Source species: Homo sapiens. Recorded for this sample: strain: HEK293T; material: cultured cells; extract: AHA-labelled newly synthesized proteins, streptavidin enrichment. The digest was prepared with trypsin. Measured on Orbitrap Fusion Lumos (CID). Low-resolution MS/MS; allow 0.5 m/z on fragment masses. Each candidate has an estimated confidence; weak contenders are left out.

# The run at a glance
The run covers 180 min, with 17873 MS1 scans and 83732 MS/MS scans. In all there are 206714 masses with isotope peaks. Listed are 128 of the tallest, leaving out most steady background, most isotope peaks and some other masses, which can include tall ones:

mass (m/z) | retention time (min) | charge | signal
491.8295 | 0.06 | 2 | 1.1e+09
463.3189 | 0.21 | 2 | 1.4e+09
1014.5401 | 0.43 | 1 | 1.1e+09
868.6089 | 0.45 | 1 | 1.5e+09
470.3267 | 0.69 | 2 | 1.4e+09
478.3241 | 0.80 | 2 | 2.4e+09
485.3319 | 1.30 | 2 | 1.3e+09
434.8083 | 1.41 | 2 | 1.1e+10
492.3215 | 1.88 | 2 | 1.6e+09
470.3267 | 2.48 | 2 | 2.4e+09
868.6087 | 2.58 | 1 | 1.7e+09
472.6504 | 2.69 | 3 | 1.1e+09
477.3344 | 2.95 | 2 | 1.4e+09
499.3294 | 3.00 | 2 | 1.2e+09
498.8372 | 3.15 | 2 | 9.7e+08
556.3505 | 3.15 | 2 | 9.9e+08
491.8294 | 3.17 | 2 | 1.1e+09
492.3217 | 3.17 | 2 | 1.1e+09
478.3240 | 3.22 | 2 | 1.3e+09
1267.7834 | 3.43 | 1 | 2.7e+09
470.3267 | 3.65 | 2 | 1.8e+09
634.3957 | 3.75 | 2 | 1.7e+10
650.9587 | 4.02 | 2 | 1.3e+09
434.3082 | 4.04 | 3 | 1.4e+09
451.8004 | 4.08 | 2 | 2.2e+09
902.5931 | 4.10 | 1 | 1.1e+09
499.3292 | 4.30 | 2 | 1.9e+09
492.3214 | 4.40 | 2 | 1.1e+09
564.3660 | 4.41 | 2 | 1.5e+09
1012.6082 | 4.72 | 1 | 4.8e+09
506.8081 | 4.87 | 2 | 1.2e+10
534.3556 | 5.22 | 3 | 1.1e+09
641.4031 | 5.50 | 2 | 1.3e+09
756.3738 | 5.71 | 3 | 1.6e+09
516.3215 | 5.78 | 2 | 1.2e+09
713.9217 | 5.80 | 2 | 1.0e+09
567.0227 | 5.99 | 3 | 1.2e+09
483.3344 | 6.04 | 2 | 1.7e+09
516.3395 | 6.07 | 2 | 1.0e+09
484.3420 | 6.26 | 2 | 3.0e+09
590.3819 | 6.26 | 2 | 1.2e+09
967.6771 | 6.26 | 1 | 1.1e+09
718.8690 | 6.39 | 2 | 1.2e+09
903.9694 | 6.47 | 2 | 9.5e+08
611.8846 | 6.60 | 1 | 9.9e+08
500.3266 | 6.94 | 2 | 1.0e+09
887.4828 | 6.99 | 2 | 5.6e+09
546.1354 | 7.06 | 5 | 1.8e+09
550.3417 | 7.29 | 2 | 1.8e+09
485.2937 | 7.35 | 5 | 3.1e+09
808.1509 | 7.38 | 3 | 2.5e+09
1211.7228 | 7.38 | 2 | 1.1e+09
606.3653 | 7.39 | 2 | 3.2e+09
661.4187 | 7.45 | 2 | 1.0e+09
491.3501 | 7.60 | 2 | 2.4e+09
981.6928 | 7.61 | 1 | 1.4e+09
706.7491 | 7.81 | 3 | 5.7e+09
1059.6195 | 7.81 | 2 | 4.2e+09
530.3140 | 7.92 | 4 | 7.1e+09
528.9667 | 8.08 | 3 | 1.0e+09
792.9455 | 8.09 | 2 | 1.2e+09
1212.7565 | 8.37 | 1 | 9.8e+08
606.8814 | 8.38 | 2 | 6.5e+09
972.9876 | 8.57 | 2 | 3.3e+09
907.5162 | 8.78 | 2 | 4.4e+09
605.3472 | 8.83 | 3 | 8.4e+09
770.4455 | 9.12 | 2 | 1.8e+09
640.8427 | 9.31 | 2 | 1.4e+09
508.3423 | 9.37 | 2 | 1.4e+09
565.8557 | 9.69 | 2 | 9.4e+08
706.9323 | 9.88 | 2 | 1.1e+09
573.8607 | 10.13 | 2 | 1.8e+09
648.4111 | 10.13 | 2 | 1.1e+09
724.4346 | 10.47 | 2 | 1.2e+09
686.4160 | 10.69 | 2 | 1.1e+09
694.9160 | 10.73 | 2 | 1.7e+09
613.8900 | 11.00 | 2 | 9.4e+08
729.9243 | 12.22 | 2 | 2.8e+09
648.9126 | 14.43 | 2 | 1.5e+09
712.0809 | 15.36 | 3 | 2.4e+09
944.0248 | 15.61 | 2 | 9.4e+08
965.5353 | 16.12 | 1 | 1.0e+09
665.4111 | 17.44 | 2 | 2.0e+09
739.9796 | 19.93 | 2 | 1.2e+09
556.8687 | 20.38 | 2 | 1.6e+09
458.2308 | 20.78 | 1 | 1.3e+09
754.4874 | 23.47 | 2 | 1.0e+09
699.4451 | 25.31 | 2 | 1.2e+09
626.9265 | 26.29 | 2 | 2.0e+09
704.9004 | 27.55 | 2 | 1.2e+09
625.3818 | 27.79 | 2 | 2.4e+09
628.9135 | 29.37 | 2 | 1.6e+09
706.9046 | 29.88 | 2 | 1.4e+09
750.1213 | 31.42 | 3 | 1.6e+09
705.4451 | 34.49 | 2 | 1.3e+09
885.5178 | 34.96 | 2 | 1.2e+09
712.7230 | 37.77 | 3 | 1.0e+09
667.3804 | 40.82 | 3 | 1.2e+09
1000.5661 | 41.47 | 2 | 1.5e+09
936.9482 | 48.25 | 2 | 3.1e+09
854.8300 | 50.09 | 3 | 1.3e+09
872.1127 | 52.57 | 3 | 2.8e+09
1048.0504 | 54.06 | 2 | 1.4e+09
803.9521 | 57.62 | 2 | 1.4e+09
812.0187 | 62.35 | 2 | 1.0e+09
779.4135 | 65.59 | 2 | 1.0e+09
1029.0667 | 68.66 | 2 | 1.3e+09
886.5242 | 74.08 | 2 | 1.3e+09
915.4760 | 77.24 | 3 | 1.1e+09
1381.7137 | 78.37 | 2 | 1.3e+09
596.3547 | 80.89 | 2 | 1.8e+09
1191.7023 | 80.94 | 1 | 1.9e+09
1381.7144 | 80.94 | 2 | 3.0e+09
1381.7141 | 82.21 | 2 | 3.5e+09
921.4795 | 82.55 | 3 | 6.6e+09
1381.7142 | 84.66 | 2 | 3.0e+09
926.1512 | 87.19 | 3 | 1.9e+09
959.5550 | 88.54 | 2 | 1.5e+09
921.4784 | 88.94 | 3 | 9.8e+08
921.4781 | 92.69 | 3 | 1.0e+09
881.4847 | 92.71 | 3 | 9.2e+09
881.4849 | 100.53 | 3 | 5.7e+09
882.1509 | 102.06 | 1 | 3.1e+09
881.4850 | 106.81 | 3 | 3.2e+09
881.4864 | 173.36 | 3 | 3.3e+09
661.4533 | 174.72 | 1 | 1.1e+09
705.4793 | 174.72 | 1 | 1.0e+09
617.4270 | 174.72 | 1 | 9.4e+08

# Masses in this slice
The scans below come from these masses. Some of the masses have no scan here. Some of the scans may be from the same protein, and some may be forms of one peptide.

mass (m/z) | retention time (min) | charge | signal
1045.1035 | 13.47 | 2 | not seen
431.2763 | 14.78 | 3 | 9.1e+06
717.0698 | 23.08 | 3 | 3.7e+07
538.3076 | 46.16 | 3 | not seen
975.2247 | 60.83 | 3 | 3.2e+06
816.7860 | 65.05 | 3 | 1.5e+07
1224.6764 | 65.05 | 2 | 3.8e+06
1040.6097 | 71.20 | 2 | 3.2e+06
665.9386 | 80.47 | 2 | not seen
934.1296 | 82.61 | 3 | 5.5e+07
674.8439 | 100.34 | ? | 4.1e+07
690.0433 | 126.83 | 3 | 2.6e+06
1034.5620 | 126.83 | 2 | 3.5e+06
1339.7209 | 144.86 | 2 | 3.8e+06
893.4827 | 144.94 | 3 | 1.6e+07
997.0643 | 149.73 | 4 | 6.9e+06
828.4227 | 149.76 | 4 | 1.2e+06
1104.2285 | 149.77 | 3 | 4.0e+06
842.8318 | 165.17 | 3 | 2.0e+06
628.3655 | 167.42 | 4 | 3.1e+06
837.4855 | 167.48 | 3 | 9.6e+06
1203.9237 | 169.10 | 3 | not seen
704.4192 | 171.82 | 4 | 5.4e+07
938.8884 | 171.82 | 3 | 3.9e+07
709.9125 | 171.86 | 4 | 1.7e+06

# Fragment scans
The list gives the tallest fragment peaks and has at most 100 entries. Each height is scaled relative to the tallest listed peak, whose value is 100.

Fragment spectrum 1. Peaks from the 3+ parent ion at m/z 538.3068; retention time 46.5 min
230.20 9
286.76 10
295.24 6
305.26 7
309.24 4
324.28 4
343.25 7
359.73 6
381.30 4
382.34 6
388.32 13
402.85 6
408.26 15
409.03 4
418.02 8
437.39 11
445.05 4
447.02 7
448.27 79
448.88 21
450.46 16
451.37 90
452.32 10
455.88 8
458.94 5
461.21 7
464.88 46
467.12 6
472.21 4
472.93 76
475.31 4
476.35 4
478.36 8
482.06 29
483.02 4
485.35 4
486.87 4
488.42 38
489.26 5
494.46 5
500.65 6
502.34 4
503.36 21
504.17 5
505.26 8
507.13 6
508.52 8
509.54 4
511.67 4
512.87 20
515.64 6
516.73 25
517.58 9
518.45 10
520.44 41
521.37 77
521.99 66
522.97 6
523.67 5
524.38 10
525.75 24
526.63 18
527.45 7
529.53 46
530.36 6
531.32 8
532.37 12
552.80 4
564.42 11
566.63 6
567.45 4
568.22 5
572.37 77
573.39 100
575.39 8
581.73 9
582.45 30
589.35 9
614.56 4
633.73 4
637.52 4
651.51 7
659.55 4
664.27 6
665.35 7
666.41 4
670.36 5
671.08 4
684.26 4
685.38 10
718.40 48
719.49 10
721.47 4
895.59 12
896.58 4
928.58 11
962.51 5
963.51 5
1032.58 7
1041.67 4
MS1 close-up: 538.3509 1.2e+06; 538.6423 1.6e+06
Peak identities: y(3) (475.31) | y(4) (572.37) | y(4)(2+) (286.76) | y(5) (685.38) | y(7) (895.59) | y(7)(2+) (448.27) | b(2) (461.21) | b(3) (518.45) | b(4) (589.35) | b(5) (718.40) | b(6)(2+) (408.26) | b(7) (928.58) | b(7)(2+) (464.88) | b(8) (1041.67) | b(8)(2+) (521.37) | b(7)-H2O(2+) (455.88) | p-H2O(3+) (532.37) | b(5) isotope (719.49) | y(7) isotope (896.58)
Possible identities: {"[+304.2071]-GVGAEPLLPWNR": "99%"}
From: 5'-3' exoribonuclease 2 (XRN2, Q9H0D6)

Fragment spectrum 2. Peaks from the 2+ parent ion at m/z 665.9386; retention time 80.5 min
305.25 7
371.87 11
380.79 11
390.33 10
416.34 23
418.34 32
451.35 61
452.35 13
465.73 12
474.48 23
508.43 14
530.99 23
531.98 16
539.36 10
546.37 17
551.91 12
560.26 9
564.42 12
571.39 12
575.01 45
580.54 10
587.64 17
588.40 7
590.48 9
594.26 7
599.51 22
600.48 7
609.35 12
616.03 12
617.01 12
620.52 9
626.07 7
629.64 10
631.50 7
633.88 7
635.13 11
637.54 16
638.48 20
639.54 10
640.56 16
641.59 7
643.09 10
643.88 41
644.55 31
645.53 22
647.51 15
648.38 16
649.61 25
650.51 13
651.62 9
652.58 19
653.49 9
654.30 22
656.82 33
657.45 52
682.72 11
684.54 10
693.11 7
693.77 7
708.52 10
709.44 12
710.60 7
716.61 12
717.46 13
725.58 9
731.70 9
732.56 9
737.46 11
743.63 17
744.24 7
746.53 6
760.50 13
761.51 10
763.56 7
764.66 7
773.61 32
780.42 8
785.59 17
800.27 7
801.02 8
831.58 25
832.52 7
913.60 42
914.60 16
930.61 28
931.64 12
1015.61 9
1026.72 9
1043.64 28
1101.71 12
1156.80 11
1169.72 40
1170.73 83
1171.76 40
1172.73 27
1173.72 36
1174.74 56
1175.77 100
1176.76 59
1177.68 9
Peak identities: y(5) (571.39) | y(6) (684.54) | y(7) (785.59) | y(8) (913.60) | b(1) (418.34) | b(2) (546.37) | b(3) (647.51) | b(4) (760.50) | b(5) (831.58) | b(6) (930.61) | b(7) (1043.64) | b(8) (1156.80) | a(1) (390.33) | p-H2O(2+) (656.82) | b(5) isotope (832.52) | y(8) isotope (914.60) | b(6) isotope (931.64)
Possible identities: {"[+304.2071]-LQTLAVLLR": "99%"}
From: Helicase SRCAP (SRCAP, Q6ZRS2)

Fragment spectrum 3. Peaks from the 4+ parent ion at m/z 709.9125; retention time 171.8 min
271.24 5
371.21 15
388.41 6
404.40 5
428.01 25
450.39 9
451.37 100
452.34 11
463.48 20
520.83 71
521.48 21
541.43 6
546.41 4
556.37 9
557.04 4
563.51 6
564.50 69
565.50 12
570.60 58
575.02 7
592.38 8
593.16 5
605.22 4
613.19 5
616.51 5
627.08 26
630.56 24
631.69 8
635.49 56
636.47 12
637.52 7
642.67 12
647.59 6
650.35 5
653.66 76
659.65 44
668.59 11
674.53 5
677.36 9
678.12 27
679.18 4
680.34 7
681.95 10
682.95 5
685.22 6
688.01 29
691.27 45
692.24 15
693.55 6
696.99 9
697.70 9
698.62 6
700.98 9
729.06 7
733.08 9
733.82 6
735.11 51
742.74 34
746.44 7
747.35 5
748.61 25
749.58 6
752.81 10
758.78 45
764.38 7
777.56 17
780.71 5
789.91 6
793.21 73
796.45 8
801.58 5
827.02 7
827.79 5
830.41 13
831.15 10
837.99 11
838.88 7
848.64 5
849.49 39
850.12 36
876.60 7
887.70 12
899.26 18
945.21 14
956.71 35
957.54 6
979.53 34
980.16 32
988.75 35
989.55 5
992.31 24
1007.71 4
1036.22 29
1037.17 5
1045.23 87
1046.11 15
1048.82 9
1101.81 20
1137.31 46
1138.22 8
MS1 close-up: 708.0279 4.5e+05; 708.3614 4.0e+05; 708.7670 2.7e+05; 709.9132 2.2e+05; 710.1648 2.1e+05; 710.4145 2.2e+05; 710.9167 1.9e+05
Peak identities: y(1) (451.37) | y(2) (564.50) | y(3) (635.49) | y(4) (748.61) | y(9)(2+) (642.67) | y(10)(2+) (678.12) | y(11)(2+) (742.74) | y(12)(2+) (793.21) | y(13)(2+) (849.49) | y(14)(2+) (899.26) | y(15)(2+) (956.71) | y(16)(2+) (992.31) | y(17)(2+) (1048.82) | b(1) (404.40) | b(2) (541.43) | b(4)(2+) (371.21) | b(5)(2+) (428.01) | b(6)(2+) (463.48) | b(7)(2+) (520.83) | b(8)(2+) (570.60) | b(9)(2+) (627.08) | b(10)(2+) (677.36) | b(12)(2+) (777.56) | b(13)(2+) (827.02) | b(14)(2+) (876.60) | b(15)(2+) (945.21) | b(16)(2+) (988.75) | b(17)(2+) (1045.23) | b(18)(2+) (1101.81) | b(19)(2+) (1137.31) | y(2)-H2O (546.41) | b(10)-H2O(2+) (668.59) | b(11)-H2O(2+) (733.08) | b(17)-H2O(2+) (1036.22) | y(1) isotope (452.34) | y(2) isotope (565.50) | y(3) isotope (636.47) | y(4) isotope (749.58)
Possible identities: {"[+304.2071]-VHAELADVLTEAVVDSILAIK[+304.2071] plus a sodium ion in place of a proton (+21.982 Da), site not determined": "90%"}
From: T-complex protein 1 subunit zeta (CCT6A, P40227)

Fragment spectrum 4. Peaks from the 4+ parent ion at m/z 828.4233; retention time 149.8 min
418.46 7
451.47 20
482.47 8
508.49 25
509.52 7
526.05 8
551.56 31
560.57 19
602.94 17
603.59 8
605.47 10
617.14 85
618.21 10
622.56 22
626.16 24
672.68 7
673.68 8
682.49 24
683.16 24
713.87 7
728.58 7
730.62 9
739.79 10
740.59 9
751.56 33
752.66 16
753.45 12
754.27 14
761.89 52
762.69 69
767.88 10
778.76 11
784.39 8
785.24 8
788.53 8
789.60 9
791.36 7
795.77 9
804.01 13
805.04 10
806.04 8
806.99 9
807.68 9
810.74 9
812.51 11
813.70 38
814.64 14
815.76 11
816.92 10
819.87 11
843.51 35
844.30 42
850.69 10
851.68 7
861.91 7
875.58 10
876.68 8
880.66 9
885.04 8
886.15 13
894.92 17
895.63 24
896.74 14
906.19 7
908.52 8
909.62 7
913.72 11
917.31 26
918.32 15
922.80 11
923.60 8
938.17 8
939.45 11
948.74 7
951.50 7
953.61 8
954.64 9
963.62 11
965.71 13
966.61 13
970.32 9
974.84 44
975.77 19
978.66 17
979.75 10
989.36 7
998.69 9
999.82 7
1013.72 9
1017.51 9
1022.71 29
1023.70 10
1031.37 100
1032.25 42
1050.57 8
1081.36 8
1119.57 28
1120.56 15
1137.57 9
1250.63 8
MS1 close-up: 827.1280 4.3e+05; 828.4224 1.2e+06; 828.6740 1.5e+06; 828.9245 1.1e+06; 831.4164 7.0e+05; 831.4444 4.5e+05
Peak identities: y(1) (451.47) | y(2) (508.49) | y(3) (622.56) | y(5) (850.69) | y(12)(2+) (843.51) | y(13)(2+) (917.31) | y(14)(2+) (974.84) | y(15)(2+) (1031.37) | b(1) (418.46) | b(4) (751.56) | b(7) (1050.57) | b(8) (1137.57) | b(9) (1250.63) | b(12)(2+) (813.70) | y(6) or b(6) (963.62) | y(2) isotope (509.52) | b(4) isotope (752.66) | y(5) isotope (851.68)
Possible identities: {"[+304.2071]-LMSDPDSSIIDFYPEDFAIDLNGK[+304.2071]": "99%"}
From: 5'-3' exoribonuclease 2 (XRN2, Q9H0D6)

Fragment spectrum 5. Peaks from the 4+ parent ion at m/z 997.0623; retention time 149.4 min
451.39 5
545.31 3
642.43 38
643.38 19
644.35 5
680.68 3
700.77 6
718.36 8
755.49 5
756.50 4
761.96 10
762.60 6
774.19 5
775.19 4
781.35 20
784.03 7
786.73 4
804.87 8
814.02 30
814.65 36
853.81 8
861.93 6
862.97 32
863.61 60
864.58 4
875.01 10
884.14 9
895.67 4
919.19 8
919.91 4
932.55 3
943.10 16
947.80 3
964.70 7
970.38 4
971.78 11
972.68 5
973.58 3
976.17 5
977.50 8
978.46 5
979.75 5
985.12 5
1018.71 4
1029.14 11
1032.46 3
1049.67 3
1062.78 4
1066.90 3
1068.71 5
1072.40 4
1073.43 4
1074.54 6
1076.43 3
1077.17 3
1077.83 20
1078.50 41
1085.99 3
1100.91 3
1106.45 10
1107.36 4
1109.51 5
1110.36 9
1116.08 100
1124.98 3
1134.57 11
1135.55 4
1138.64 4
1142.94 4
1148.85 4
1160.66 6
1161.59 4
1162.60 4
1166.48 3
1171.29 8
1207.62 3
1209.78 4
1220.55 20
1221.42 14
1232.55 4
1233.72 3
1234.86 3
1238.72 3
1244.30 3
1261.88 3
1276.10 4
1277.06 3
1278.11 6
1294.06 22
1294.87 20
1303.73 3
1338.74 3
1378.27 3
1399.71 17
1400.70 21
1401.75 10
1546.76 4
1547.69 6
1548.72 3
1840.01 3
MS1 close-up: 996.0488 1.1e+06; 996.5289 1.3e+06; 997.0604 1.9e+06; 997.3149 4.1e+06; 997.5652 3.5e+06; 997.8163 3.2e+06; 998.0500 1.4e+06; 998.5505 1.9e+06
Peak identities: y(4) (545.31) | y(5) (642.43) | y(6) (755.49) | y(9) (1073.43) | y(10) (1160.66) | y(13) (1399.71) | y(14) (1546.76) | y(22)(2+) (1207.62) | b(3) (895.67) | b(14)(2+) (1220.55) | b(14)(3+) (814.02) | b(15)(2+) (1294.06) | b(15)(3+) (862.97) | b(17)(3+) (919.19) | b(19)(3+) (971.78) | b(22)(3+) (1077.83) | y(15)-H2O(2+) (814.65) | y(19)-H2O(2+) (1029.14) | y(5) isotope (643.38) | y(10) isotope (1161.59)
Possible identities: {"[+304.2071]-GTK[+304.2071]PFK[+304.2071]PLEQLMGVFPAASGNFLPPSWR": "99%"}
From: 5'-3' exoribonuclease 2 (XRN2, Q9H0D6)

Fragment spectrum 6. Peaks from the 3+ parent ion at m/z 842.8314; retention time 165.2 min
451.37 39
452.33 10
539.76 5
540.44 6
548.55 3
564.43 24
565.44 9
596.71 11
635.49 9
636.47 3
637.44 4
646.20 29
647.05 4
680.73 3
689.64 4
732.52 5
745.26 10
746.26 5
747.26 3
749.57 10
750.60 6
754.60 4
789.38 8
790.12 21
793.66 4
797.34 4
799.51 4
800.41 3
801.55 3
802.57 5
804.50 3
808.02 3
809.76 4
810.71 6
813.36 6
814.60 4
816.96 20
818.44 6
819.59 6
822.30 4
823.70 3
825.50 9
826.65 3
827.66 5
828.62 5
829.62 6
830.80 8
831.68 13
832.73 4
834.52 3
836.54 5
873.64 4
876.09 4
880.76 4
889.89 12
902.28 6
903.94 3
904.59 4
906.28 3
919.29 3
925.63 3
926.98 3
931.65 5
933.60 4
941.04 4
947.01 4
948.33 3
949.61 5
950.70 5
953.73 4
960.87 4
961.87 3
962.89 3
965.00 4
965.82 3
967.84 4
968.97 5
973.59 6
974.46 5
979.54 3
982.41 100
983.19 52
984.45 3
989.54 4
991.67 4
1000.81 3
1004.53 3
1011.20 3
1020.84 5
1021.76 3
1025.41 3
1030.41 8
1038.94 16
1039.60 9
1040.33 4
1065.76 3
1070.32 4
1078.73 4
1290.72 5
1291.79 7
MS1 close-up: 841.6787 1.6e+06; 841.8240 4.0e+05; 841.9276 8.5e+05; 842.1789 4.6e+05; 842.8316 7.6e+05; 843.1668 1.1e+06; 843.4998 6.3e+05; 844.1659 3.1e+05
Peak identities: y(1) (451.37) | y(2) (564.43) | y(3) (635.49) | y(4) (749.57) | y(5) (836.54) | y(6) (949.61) | b(8) (1078.73) | b(9)(2+) (596.71) | b(10) (1290.72) | b(10)(2+) (646.20) | b(15)(2+) (889.89) | b(17)(2+) (982.41) | b(18)(2+) (1038.94) | b(12)-H2O(2+) (745.26) | y(1) isotope (452.33) | y(2) isotope (565.44) | y(3) isotope (636.47) | y(4) isotope (750.60)
Possible identities: {"[+304.2071]-AISGLANFLVSEALSNALK[+304.2071]": "99%"}
From: A-kinase anchor protein 11 (AKAP11, Q9UKA4)

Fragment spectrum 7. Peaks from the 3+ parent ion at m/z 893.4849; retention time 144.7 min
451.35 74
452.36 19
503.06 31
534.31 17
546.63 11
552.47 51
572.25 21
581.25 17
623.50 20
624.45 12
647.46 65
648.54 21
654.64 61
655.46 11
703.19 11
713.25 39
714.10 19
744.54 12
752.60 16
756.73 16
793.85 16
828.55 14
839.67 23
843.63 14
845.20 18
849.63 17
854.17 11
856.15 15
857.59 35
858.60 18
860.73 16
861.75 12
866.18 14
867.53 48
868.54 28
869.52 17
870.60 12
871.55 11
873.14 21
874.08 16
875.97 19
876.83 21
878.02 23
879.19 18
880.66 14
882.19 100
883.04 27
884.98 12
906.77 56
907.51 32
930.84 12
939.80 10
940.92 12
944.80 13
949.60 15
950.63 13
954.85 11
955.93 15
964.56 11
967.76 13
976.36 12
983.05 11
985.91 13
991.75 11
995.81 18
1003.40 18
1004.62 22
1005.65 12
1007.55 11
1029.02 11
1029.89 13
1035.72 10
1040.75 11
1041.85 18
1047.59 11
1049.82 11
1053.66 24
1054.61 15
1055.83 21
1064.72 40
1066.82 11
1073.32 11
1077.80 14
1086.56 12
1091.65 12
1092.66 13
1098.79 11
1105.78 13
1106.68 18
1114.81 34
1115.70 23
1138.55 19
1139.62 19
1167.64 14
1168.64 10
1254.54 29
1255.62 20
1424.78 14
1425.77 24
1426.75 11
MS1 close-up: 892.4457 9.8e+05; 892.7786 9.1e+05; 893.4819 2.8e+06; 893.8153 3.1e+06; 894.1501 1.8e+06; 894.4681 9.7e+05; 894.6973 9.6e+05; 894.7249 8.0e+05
Peak identities: y(1) (451.35) | y(2) (552.47) | y(3) (623.50) | y(4) (752.60) | y(5) (867.53) | y(6) (1053.66) | y(7) (1167.64) | y(16)(2+) (1073.32) | b(4) (647.46) | b(5) (744.54) | b(6) (857.59) | b(7) (1004.62) | b(7)(2+) (503.06) | b(8) (1091.65) | b(11) (1424.78) | b(11)(2+) (713.25) | b(12)(2+) (756.73) | b(14)(2+) (906.77) | b(18)(2+) (1114.81) | b(10)-H2O(2+) (654.64) | y(1) isotope (452.36) | b(4) isotope (648.54) | b(6) isotope (858.60) | y(5) isotope (868.54) | b(7) isotope (1005.65) | y(6) isotope (1054.61) | y(7) isotope (1168.64)
Possible identities: {"[+304.2071]-SAALPIFSSFVSNWDEATK[+304.2071]": "99%"}
From: Ribosomal L1 domain-containing protein 1 (RSL1D1, O76021)

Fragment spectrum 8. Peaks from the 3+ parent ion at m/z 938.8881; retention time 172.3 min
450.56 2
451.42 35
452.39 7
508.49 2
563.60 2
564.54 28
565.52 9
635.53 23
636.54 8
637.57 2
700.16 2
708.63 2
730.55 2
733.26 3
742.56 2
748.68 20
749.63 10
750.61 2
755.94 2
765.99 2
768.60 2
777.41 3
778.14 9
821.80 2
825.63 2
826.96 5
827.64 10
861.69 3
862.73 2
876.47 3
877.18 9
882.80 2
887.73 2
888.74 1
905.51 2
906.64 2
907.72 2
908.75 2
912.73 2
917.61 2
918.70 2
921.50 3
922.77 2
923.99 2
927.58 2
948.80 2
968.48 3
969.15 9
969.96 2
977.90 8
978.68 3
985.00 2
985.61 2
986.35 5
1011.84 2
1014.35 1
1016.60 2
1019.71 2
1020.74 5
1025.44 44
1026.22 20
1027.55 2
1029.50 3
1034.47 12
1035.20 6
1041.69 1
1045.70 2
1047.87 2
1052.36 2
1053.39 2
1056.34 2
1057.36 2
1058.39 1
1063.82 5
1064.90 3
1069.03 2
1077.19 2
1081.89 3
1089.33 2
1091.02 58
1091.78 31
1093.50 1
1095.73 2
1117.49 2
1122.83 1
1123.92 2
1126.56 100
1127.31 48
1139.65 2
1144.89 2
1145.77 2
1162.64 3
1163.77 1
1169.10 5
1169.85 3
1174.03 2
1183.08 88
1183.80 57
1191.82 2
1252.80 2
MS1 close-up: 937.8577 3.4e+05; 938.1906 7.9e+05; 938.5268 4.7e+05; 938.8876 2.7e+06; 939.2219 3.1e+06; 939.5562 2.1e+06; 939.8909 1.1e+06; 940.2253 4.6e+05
Against scan 3, this peptide measures about 21.98 Da lighter. Shared peaks include scan 3's b(13)(2+), y(1), y(2), y(3) and y(4). Shifted by that mass, divided by the ion's charge: that scan's b(16)(2+) to 977.90, b(17)(2+) to 1034.47, b(18)(2+) to 1091.02, b(19)(2+) to 1126.56.
Peak identities: y(1) (451.42) | y(2) (564.54) | y(3) (635.53) | y(4) (748.68) | y(5) (861.69) | y(7) (1063.82) | b(13)(2+) (826.96) | b(16)(2+) (977.90) | b(17)(2+) (1034.47) | b(18)(2+) (1091.02) | b(19)(2+) (1126.56) | b(20)(2+) (1183.08) | y(8)-H2O (1144.89) | y(8)-NH3 (1145.77) | b(17)-H2O(2+) (1025.44) | y(1) isotope (452.39) | y(2) isotope (565.52) | y(3) isotope (636.54) | y(4) isotope (749.63) | y(7) isotope (1064.90)
Possible identities: {"[+304.2071]-VHAELADVLTEAVVDSILAIK[+304.2071]": "99%"}
From: T-complex protein 1 subunit zeta (CCT6A, P40227)

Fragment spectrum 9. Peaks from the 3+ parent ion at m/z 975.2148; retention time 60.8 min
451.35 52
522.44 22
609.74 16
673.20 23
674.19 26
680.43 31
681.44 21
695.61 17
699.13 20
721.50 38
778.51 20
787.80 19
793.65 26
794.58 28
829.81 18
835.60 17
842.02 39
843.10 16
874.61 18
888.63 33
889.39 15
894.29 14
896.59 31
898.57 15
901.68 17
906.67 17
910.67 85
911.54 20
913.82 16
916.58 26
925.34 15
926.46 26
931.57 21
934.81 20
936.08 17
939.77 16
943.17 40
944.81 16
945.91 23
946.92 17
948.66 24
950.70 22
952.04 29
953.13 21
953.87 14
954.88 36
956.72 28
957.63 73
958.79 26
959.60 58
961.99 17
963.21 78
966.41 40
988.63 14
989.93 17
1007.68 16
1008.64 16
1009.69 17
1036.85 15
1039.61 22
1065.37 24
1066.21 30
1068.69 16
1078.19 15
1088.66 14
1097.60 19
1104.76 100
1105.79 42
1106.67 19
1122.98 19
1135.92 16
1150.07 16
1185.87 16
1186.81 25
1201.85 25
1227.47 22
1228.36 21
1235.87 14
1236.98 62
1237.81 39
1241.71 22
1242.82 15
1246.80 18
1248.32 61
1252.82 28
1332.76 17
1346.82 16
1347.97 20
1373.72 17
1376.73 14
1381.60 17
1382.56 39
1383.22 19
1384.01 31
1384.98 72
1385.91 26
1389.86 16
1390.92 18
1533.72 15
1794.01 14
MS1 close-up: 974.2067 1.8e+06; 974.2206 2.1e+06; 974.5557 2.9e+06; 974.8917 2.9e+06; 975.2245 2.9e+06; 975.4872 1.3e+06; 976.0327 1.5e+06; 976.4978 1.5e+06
Peak identities: y(1) (451.35) | y(2) (522.44) | y(5) (835.60) | y(6) (906.67) | y(7) (1007.68) | y(8) (1104.76) | y(9) (1241.71) | y(14)(2+) (936.08) | y(20)(2+) (1252.82) | b(6) (916.58) | b(10)(2+) (721.50) | b(12)(2+) (842.02) | b(13)(2+) (910.67) | b(15)(2+) (1009.69) | b(17)(2+) (1088.66) | b(19)(2+) (1201.85) | b(20)(2+) (1236.98) | b(6)-H2O (898.57) | b(13)-H2O(2+) (901.68) | y(8) isotope (1105.79) | y(9) isotope (1242.82)
Possible identities: {"[+304.2071]-DGNVLLHEMQIQHPTASLIAK[+304.2071]": "99%"}
From: T-complex protein 1 subunit zeta (CCT6A, P40227)

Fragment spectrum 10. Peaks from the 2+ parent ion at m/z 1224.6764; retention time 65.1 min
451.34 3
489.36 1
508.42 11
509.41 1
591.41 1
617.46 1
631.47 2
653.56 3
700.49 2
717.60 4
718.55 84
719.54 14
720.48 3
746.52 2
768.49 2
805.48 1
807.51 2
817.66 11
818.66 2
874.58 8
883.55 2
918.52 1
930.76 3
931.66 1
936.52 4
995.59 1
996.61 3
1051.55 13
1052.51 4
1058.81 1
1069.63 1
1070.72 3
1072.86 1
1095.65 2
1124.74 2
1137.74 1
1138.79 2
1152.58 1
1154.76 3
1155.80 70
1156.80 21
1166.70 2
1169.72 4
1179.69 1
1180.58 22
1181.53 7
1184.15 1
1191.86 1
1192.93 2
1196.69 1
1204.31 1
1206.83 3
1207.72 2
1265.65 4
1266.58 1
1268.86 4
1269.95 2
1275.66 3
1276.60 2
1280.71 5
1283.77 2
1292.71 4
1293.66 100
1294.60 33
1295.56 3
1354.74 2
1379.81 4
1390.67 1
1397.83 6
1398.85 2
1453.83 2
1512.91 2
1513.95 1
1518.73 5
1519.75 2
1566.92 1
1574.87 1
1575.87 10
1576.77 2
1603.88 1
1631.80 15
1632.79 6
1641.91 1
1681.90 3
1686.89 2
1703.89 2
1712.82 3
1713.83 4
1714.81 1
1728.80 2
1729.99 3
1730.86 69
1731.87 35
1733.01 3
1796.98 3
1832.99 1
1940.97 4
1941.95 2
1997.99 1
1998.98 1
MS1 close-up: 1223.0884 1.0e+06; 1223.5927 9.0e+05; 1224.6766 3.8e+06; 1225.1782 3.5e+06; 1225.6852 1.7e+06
Peak identities: y(1) (451.34) | y(2) (508.42) | y(4) (718.55) | y(5) (817.66) | y(6) (930.76) | y(8) (1155.80) | y(9) (1268.86) | y(10) (1397.83) | y(11) (1512.91) | b(4) (720.48) | b(6) (936.52) | b(7) (1051.55) | b(8) (1180.58) | b(9) (1293.66) | b(10) (1390.67) | b(11) (1518.73) | b(12) (1631.80) | b(13) (1730.86) | b(15) (1940.97) | b(9)-H2O (1275.66) | b(13)-H2O (1712.82) | b(13)-NH3 (1713.83) | a(9) (1265.65) | y(2) isotope (509.41) | y(4) isotope (719.54) | y(5) isotope (818.66) | y(6) isotope (931.66) | b(7) isotope (1052.51) | y(8) isotope (1156.80) | b(8) isotope (1181.53) | y(9) isotope (1269.95) | b(9) isotope (1294.60) | y(10) isotope (1398.85) | y(11) isotope (1513.95) | b(11) isotope (1519.75) | b(12) isotope (1632.79) | b(13)-NH3 isotope (1714.81) | b(13) isotope (1731.87) | b(15) isotope (1941.95)
Possible identities: {"[+304.2071]-ATNESEDEIPQLVPIGK[+304.2071]": "99%"}
From: Ribosomal L1 domain-containing protein 1 (RSL1D1, O76021)

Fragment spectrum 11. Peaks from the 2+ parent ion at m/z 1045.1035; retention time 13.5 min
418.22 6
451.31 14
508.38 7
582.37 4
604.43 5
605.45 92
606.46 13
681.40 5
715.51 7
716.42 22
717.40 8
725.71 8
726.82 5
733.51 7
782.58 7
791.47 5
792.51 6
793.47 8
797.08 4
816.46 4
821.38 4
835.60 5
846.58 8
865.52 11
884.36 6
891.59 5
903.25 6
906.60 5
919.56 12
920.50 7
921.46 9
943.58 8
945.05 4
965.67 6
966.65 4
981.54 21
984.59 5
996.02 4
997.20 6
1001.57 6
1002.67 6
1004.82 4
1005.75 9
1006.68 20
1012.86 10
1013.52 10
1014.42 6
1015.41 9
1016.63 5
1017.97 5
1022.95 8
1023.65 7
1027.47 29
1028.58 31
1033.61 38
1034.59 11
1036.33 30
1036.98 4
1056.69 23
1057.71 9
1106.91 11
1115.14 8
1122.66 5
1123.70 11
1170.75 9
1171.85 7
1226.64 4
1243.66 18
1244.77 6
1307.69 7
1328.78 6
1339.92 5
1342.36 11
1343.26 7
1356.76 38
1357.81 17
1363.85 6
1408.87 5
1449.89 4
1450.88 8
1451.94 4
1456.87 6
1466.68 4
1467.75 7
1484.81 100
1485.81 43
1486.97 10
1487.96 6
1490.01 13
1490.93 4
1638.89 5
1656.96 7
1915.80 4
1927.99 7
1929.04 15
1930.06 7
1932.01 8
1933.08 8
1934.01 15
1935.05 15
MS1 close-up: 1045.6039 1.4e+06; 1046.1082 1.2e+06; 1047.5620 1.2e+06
Peak identities: y(1) (451.31) | y(2) (508.38) | y(3) (605.45) | y(4) (733.51) | y(5) (846.58) | y(7) (1056.69) | y(8) (1170.75) | y(9) (1307.69) | y(10) (1408.87) | y(12) (1656.96) | b(3) (681.40) | b(5) (919.56) | b(6) (1033.61) | b(8) (1243.66) | b(9) (1356.76) | b(10) (1484.81) | y(4)-H2O (715.51) | y(4)-NH3 (716.42) | b(8)-NH3 (1226.64) | b(10)-NH3 (1467.75) | a(5) (891.59) | a(9) (1328.78) | a(10) (1456.87) | p-H2O(2+) (1036.33) | y(3) isotope (606.46) | y(4)-NH3 isotope (717.40) | b(5) isotope (920.50) | b(6) isotope (1034.59) | y(7) isotope (1057.71) | y(8) isotope (1171.85) | b(8) isotope (1244.77) | b(9) isotope (1357.81) | b(10) isotope (1485.81)
Possible identities: {"[+304.2071]-QTFTHNPLLQPGK[+304.2071]": "99%"}
From: Mitochondrial inner membrane protein OXA1L (OXA1L, Q15070)

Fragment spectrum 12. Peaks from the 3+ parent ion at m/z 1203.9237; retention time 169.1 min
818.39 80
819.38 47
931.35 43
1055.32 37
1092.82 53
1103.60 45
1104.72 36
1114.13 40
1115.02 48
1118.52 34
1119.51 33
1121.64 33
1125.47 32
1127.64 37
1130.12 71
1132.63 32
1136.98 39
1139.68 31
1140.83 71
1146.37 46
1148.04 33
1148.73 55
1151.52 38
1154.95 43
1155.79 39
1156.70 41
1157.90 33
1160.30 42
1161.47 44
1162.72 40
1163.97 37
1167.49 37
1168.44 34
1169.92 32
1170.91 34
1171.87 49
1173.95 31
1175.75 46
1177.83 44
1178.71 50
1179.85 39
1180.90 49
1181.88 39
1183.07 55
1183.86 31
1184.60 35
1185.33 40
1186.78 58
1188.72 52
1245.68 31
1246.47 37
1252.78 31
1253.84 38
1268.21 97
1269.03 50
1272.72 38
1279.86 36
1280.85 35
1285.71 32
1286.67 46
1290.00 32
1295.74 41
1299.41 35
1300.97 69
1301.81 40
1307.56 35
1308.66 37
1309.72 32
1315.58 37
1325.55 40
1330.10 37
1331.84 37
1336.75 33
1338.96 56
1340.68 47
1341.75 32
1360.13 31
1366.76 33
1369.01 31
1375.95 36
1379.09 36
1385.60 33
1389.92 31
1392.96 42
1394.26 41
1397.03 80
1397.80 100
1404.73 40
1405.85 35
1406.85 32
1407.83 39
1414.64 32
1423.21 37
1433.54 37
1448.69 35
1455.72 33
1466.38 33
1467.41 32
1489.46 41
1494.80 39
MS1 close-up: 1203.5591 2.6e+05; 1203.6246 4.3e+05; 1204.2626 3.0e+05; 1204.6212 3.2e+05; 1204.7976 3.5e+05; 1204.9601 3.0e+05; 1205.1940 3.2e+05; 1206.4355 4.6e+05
Peak identities: no ion series assigned
Possible identities: not identified

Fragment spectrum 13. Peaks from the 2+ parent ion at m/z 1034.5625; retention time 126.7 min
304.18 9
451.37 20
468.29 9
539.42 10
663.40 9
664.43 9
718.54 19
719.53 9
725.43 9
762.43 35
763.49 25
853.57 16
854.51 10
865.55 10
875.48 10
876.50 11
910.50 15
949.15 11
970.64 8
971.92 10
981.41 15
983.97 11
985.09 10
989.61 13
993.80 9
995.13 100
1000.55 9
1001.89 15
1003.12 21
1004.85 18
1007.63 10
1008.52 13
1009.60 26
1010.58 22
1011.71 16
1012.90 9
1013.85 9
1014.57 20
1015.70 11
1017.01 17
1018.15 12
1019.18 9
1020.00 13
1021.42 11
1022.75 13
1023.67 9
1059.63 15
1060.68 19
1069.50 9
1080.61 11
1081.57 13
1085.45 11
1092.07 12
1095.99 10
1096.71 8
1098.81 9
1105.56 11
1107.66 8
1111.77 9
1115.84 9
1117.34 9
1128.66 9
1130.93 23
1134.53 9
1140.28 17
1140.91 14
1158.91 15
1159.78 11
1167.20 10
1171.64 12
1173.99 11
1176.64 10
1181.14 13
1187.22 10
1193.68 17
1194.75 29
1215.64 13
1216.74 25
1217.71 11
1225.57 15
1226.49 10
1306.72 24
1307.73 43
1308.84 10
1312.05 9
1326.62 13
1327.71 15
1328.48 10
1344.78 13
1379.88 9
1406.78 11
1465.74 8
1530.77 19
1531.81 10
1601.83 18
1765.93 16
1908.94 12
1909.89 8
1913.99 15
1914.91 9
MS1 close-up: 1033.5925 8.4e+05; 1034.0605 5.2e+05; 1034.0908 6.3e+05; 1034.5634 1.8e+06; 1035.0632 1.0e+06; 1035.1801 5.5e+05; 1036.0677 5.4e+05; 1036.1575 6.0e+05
Peak identities: y(2) (304.18) | y(6) (762.43) | y(7) (875.48) | y(9) (1059.63) | y(11) (1215.64) | b(1) (468.29) | b(2) (539.42) | b(3) (725.43) | b(4) (853.57) | b(5) (910.50) | b(6) (1009.60) | b(7) (1080.61) | b(8) (1193.68) | b(9) (1306.72) | b(8)-NH3 (1176.64) | b(4) isotope (854.51)
Possible identities: {"[+304.2071]-YAWQGVALLPFVDER": "99%"}
From: 5'-3' exoribonuclease 2 (XRN2, Q9H0D6)

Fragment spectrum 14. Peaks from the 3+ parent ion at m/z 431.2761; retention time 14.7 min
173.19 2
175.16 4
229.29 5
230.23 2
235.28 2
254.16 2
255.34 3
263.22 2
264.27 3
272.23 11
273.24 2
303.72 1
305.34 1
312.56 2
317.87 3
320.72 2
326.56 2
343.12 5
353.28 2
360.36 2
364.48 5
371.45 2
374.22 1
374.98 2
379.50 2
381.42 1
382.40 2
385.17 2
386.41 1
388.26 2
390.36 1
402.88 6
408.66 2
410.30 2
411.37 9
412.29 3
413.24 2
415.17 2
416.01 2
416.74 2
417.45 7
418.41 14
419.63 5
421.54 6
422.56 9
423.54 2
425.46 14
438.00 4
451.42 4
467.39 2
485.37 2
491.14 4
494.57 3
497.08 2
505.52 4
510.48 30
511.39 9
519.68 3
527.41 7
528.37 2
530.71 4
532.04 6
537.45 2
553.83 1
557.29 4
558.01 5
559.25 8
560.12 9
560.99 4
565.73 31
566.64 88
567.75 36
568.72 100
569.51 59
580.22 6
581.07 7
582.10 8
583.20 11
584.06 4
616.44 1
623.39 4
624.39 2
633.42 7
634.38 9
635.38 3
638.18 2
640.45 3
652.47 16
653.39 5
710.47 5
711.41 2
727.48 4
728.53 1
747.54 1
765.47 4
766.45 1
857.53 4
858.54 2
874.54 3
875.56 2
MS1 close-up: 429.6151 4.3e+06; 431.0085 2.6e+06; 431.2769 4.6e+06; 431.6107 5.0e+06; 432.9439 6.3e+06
Peak identities: y(1) (175.16) | y(2) (272.23) | y(4) (527.41) | y(4)(2+) (264.27) | y(5) (640.45) | y(6) (727.48) | y(7) (874.54) | b(1) (418.41) | b(3) (652.47) | b(4) (765.47) | b(7)(2+) (559.25) | y(3)-H2O (410.30) | y(3)-NH3 (411.37) | b(3)-H2O (634.38) | a(2) (537.45) | p-H2O(3+) (425.46) | y(3)-NH3 isotope (412.29) | y(4) isotope (528.37) | b(3)-H2O isotope (635.38) | b(3) isotope (653.39) | y(6) isotope (728.53) | b(4) isotope (766.45) | y(7) isotope (875.56)
Possible identities: {"[+304.2071]-LFSIVRPR": "99%"}
From: 5'-3' exoribonuclease 2 (XRN2, Q9H0D6)

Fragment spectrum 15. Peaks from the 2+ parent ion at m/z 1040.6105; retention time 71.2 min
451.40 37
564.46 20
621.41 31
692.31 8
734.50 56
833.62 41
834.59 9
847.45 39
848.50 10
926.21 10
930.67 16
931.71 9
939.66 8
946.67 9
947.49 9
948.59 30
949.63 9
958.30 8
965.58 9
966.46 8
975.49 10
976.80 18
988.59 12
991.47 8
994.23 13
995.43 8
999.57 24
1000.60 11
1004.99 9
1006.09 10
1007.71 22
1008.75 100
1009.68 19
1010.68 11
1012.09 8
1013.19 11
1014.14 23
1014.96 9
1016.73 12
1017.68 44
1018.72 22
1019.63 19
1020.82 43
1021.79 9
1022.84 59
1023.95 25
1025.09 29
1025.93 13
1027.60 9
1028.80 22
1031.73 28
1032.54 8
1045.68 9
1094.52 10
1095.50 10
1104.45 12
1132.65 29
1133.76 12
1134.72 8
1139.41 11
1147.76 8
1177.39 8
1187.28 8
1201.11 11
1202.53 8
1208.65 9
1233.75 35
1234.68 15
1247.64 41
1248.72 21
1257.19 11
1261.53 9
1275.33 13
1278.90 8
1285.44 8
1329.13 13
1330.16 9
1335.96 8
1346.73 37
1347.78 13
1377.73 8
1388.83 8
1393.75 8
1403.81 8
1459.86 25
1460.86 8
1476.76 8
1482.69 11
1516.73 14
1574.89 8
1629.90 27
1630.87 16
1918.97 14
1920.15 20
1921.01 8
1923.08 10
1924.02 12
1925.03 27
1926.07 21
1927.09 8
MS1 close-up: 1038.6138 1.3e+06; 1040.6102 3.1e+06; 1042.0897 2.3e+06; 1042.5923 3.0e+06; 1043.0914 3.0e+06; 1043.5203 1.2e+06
Peak identities: y(1) (451.40) | y(2) (564.46) | y(4) (734.50) | y(5) (833.62) | y(6) (948.59) | y(7) (1045.68) | y(9) (1233.75) | y(11) (1459.86) | y(12) (1574.89) | b(3) (621.41) | b(5) (847.45) | b(9) (1247.64) | b(11) (1403.81) | b(12) (1516.73) | b(13) (1629.90) | y(6)-H2O or b(6)-H2O (930.67) | y(8) or b(8) (1132.65) | y(10) or b(10) (1346.73) | p-H2O(2+) (1031.73) | y(5) isotope (834.59) | b(5) isotope (848.50) | y(6) isotope (949.63) | y(9) isotope (1234.68) | b(9) isotope (1248.72) | y(11) isotope (1460.86) | b(13) isotope (1630.87)
Possible identities: {"[+304.2071]-NSDLLTSPDVGLLK[+304.2071]": "99%"}
From: Transcription factor Jun (JUN, P05412)

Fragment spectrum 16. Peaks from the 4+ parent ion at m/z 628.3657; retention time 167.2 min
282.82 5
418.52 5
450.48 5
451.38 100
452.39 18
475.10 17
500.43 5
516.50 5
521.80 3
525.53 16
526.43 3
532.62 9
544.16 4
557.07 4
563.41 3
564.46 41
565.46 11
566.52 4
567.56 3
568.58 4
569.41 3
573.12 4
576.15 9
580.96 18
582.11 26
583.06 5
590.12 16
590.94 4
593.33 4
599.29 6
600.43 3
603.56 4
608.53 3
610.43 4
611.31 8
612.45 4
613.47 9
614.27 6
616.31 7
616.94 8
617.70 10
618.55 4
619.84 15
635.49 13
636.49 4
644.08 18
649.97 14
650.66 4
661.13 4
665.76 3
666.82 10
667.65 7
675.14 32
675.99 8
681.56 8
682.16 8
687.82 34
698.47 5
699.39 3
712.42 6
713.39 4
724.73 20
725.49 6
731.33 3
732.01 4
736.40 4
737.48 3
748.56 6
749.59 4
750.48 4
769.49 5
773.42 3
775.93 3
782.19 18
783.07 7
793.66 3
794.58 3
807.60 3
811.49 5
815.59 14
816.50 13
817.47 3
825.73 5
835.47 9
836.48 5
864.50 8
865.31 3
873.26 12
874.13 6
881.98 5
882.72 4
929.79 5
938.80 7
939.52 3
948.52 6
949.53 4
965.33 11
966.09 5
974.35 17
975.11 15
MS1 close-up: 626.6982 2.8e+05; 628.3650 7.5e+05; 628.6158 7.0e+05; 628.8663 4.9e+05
Relative to scan 8, this peptide measures about 304.21 Da lighter. The peaks in common include that scan's y(1), y(2), y(3) and y(4). Shifted by that mass, divided by the ion's charge: scan 8's b(13)(2+) to 675.14, b(19)(2+) to 974.35.
Peak identities: y(1) (451.38) | y(2) (564.46) | y(3) (635.49) | y(4) (748.56) | y(7)(2+) (532.62) | y(8)(2+) (582.11) | y(10)(2+) (666.82) | b(7) (736.40) | b(8) (835.47) | b(10)(2+) (525.53) | b(11)(2+) (590.12) | b(13)(2+) (675.14) | b(14)(2+) (724.73) | b(19)(2+) (974.35) | b(11)-H2O(2+) (580.96) | b(17)-H2O(2+) (873.26) | b(19)-H2O(2+) (965.33) | b(9)(2+) or y(6)(2+) (475.10) | y(12)(2+) or b(15)(2+) (782.19) | y(1) isotope (452.39) | y(2) isotope (565.46) | y(3) isotope (636.49) | b(8) isotope (836.48)
Possible identities: {"VHAELADVLTEAVVDSILAIK[+304.2071]": "99%"}
From: T-complex protein 1 subunit zeta (CCT6A, P40227)

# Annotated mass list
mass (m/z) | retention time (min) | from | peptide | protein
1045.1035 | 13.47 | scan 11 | [+304.2071]-QTFTHNPLLQPGK[+304.2071] | OXA1L
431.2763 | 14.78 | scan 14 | [+304.2071]-LFSIVRPR | XRN2
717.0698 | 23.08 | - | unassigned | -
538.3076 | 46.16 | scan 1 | [+304.2071]-GVGAEPLLPWNR | XRN2
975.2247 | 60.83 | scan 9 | [+304.2071]-DGNVLLHEMQIQHPTASLIAK[+304.2071] | CCT6A
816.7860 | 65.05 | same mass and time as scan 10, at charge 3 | [+304.2071]-ATNESEDEIPQLVPIGK[+304.2071] | RSL1D1
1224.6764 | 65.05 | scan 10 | [+304.2071]-ATNESEDEIPQLVPIGK[+304.2071] | RSL1D1
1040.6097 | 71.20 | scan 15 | [+304.2071]-NSDLLTSPDVGLLK[+304.2071] | JUN
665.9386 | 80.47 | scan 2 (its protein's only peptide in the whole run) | [+304.2071]-LQTLAVLLR | SRCAP (rests on one peptide)
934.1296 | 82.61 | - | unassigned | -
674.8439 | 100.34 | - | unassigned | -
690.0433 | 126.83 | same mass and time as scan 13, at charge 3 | [+304.2071]-YAWQGVALLPFVDER | XRN2
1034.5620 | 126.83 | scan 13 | [+304.2071]-YAWQGVALLPFVDER | XRN2
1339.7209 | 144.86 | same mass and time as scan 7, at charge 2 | [+304.2071]-SAALPIFSSFVSNWDEATK[+304.2071] | RSL1D1
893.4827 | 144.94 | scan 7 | [+304.2071]-SAALPIFSSFVSNWDEATK[+304.2071] | RSL1D1
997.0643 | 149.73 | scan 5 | [+304.2071]-GTK[+304.2071]PFK[+304.2071]PLEQLMGVFPAASGNFLPPSWR | XRN2
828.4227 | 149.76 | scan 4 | [+304.2071]-LMSDPDSSIIDFYPEDFAIDLNGK[+304.2071] | XRN2
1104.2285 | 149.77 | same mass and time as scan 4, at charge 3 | [+304.2071]-LMSDPDSSIIDFYPEDFAIDLNGK[+304.2071] | XRN2
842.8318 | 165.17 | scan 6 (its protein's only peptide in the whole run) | [+304.2071]-AISGLANFLVSEALSNALK[+304.2071] | AKAP11 (rests on one peptide)
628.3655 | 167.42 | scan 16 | VHAELADVLTEAVVDSILAIK[+304.2071] | CCT6A
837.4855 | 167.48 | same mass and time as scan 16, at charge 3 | VHAELADVLTEAVVDSILAIK[+304.2071] | CCT6A
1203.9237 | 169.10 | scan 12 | unassigned | -
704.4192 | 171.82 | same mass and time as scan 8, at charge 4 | [+304.2071]-VHAELADVLTEAVVDSILAIK[+304.2071] | CCT6A
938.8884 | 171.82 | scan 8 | [+304.2071]-VHAELADVLTEAVVDSILAIK[+304.2071] | CCT6A
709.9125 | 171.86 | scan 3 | [+304.2071]-VHAELADVLTEAVVDSILAIK[+304.2071] + a sodium ion in place of a proton (+21.982 Da) (site open) | CCT6A

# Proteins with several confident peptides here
- Scans 1, 4, 5, 13 and 14: 5 peptides of 5'-3' exoribonuclease 2 (XRN2, Q9H0D6). These scans cover residues 88-95, 588-615, 617-640, 642-656 and 884-895 of its 950 residues.
- Scans 3, 8, 9 and 16: 2 peptides of T-complex protein 1 subunit zeta (CCT6A, P40227). These scans cover residues 59-79 and 160-180 of its 531 residues.
- Scans 7 and 10: 2 peptides of Ribosomal L1 domain-containing protein 1 (RSL1D1, O76021). These scans cover residues 258-276 and 357-373 of its 490 residues.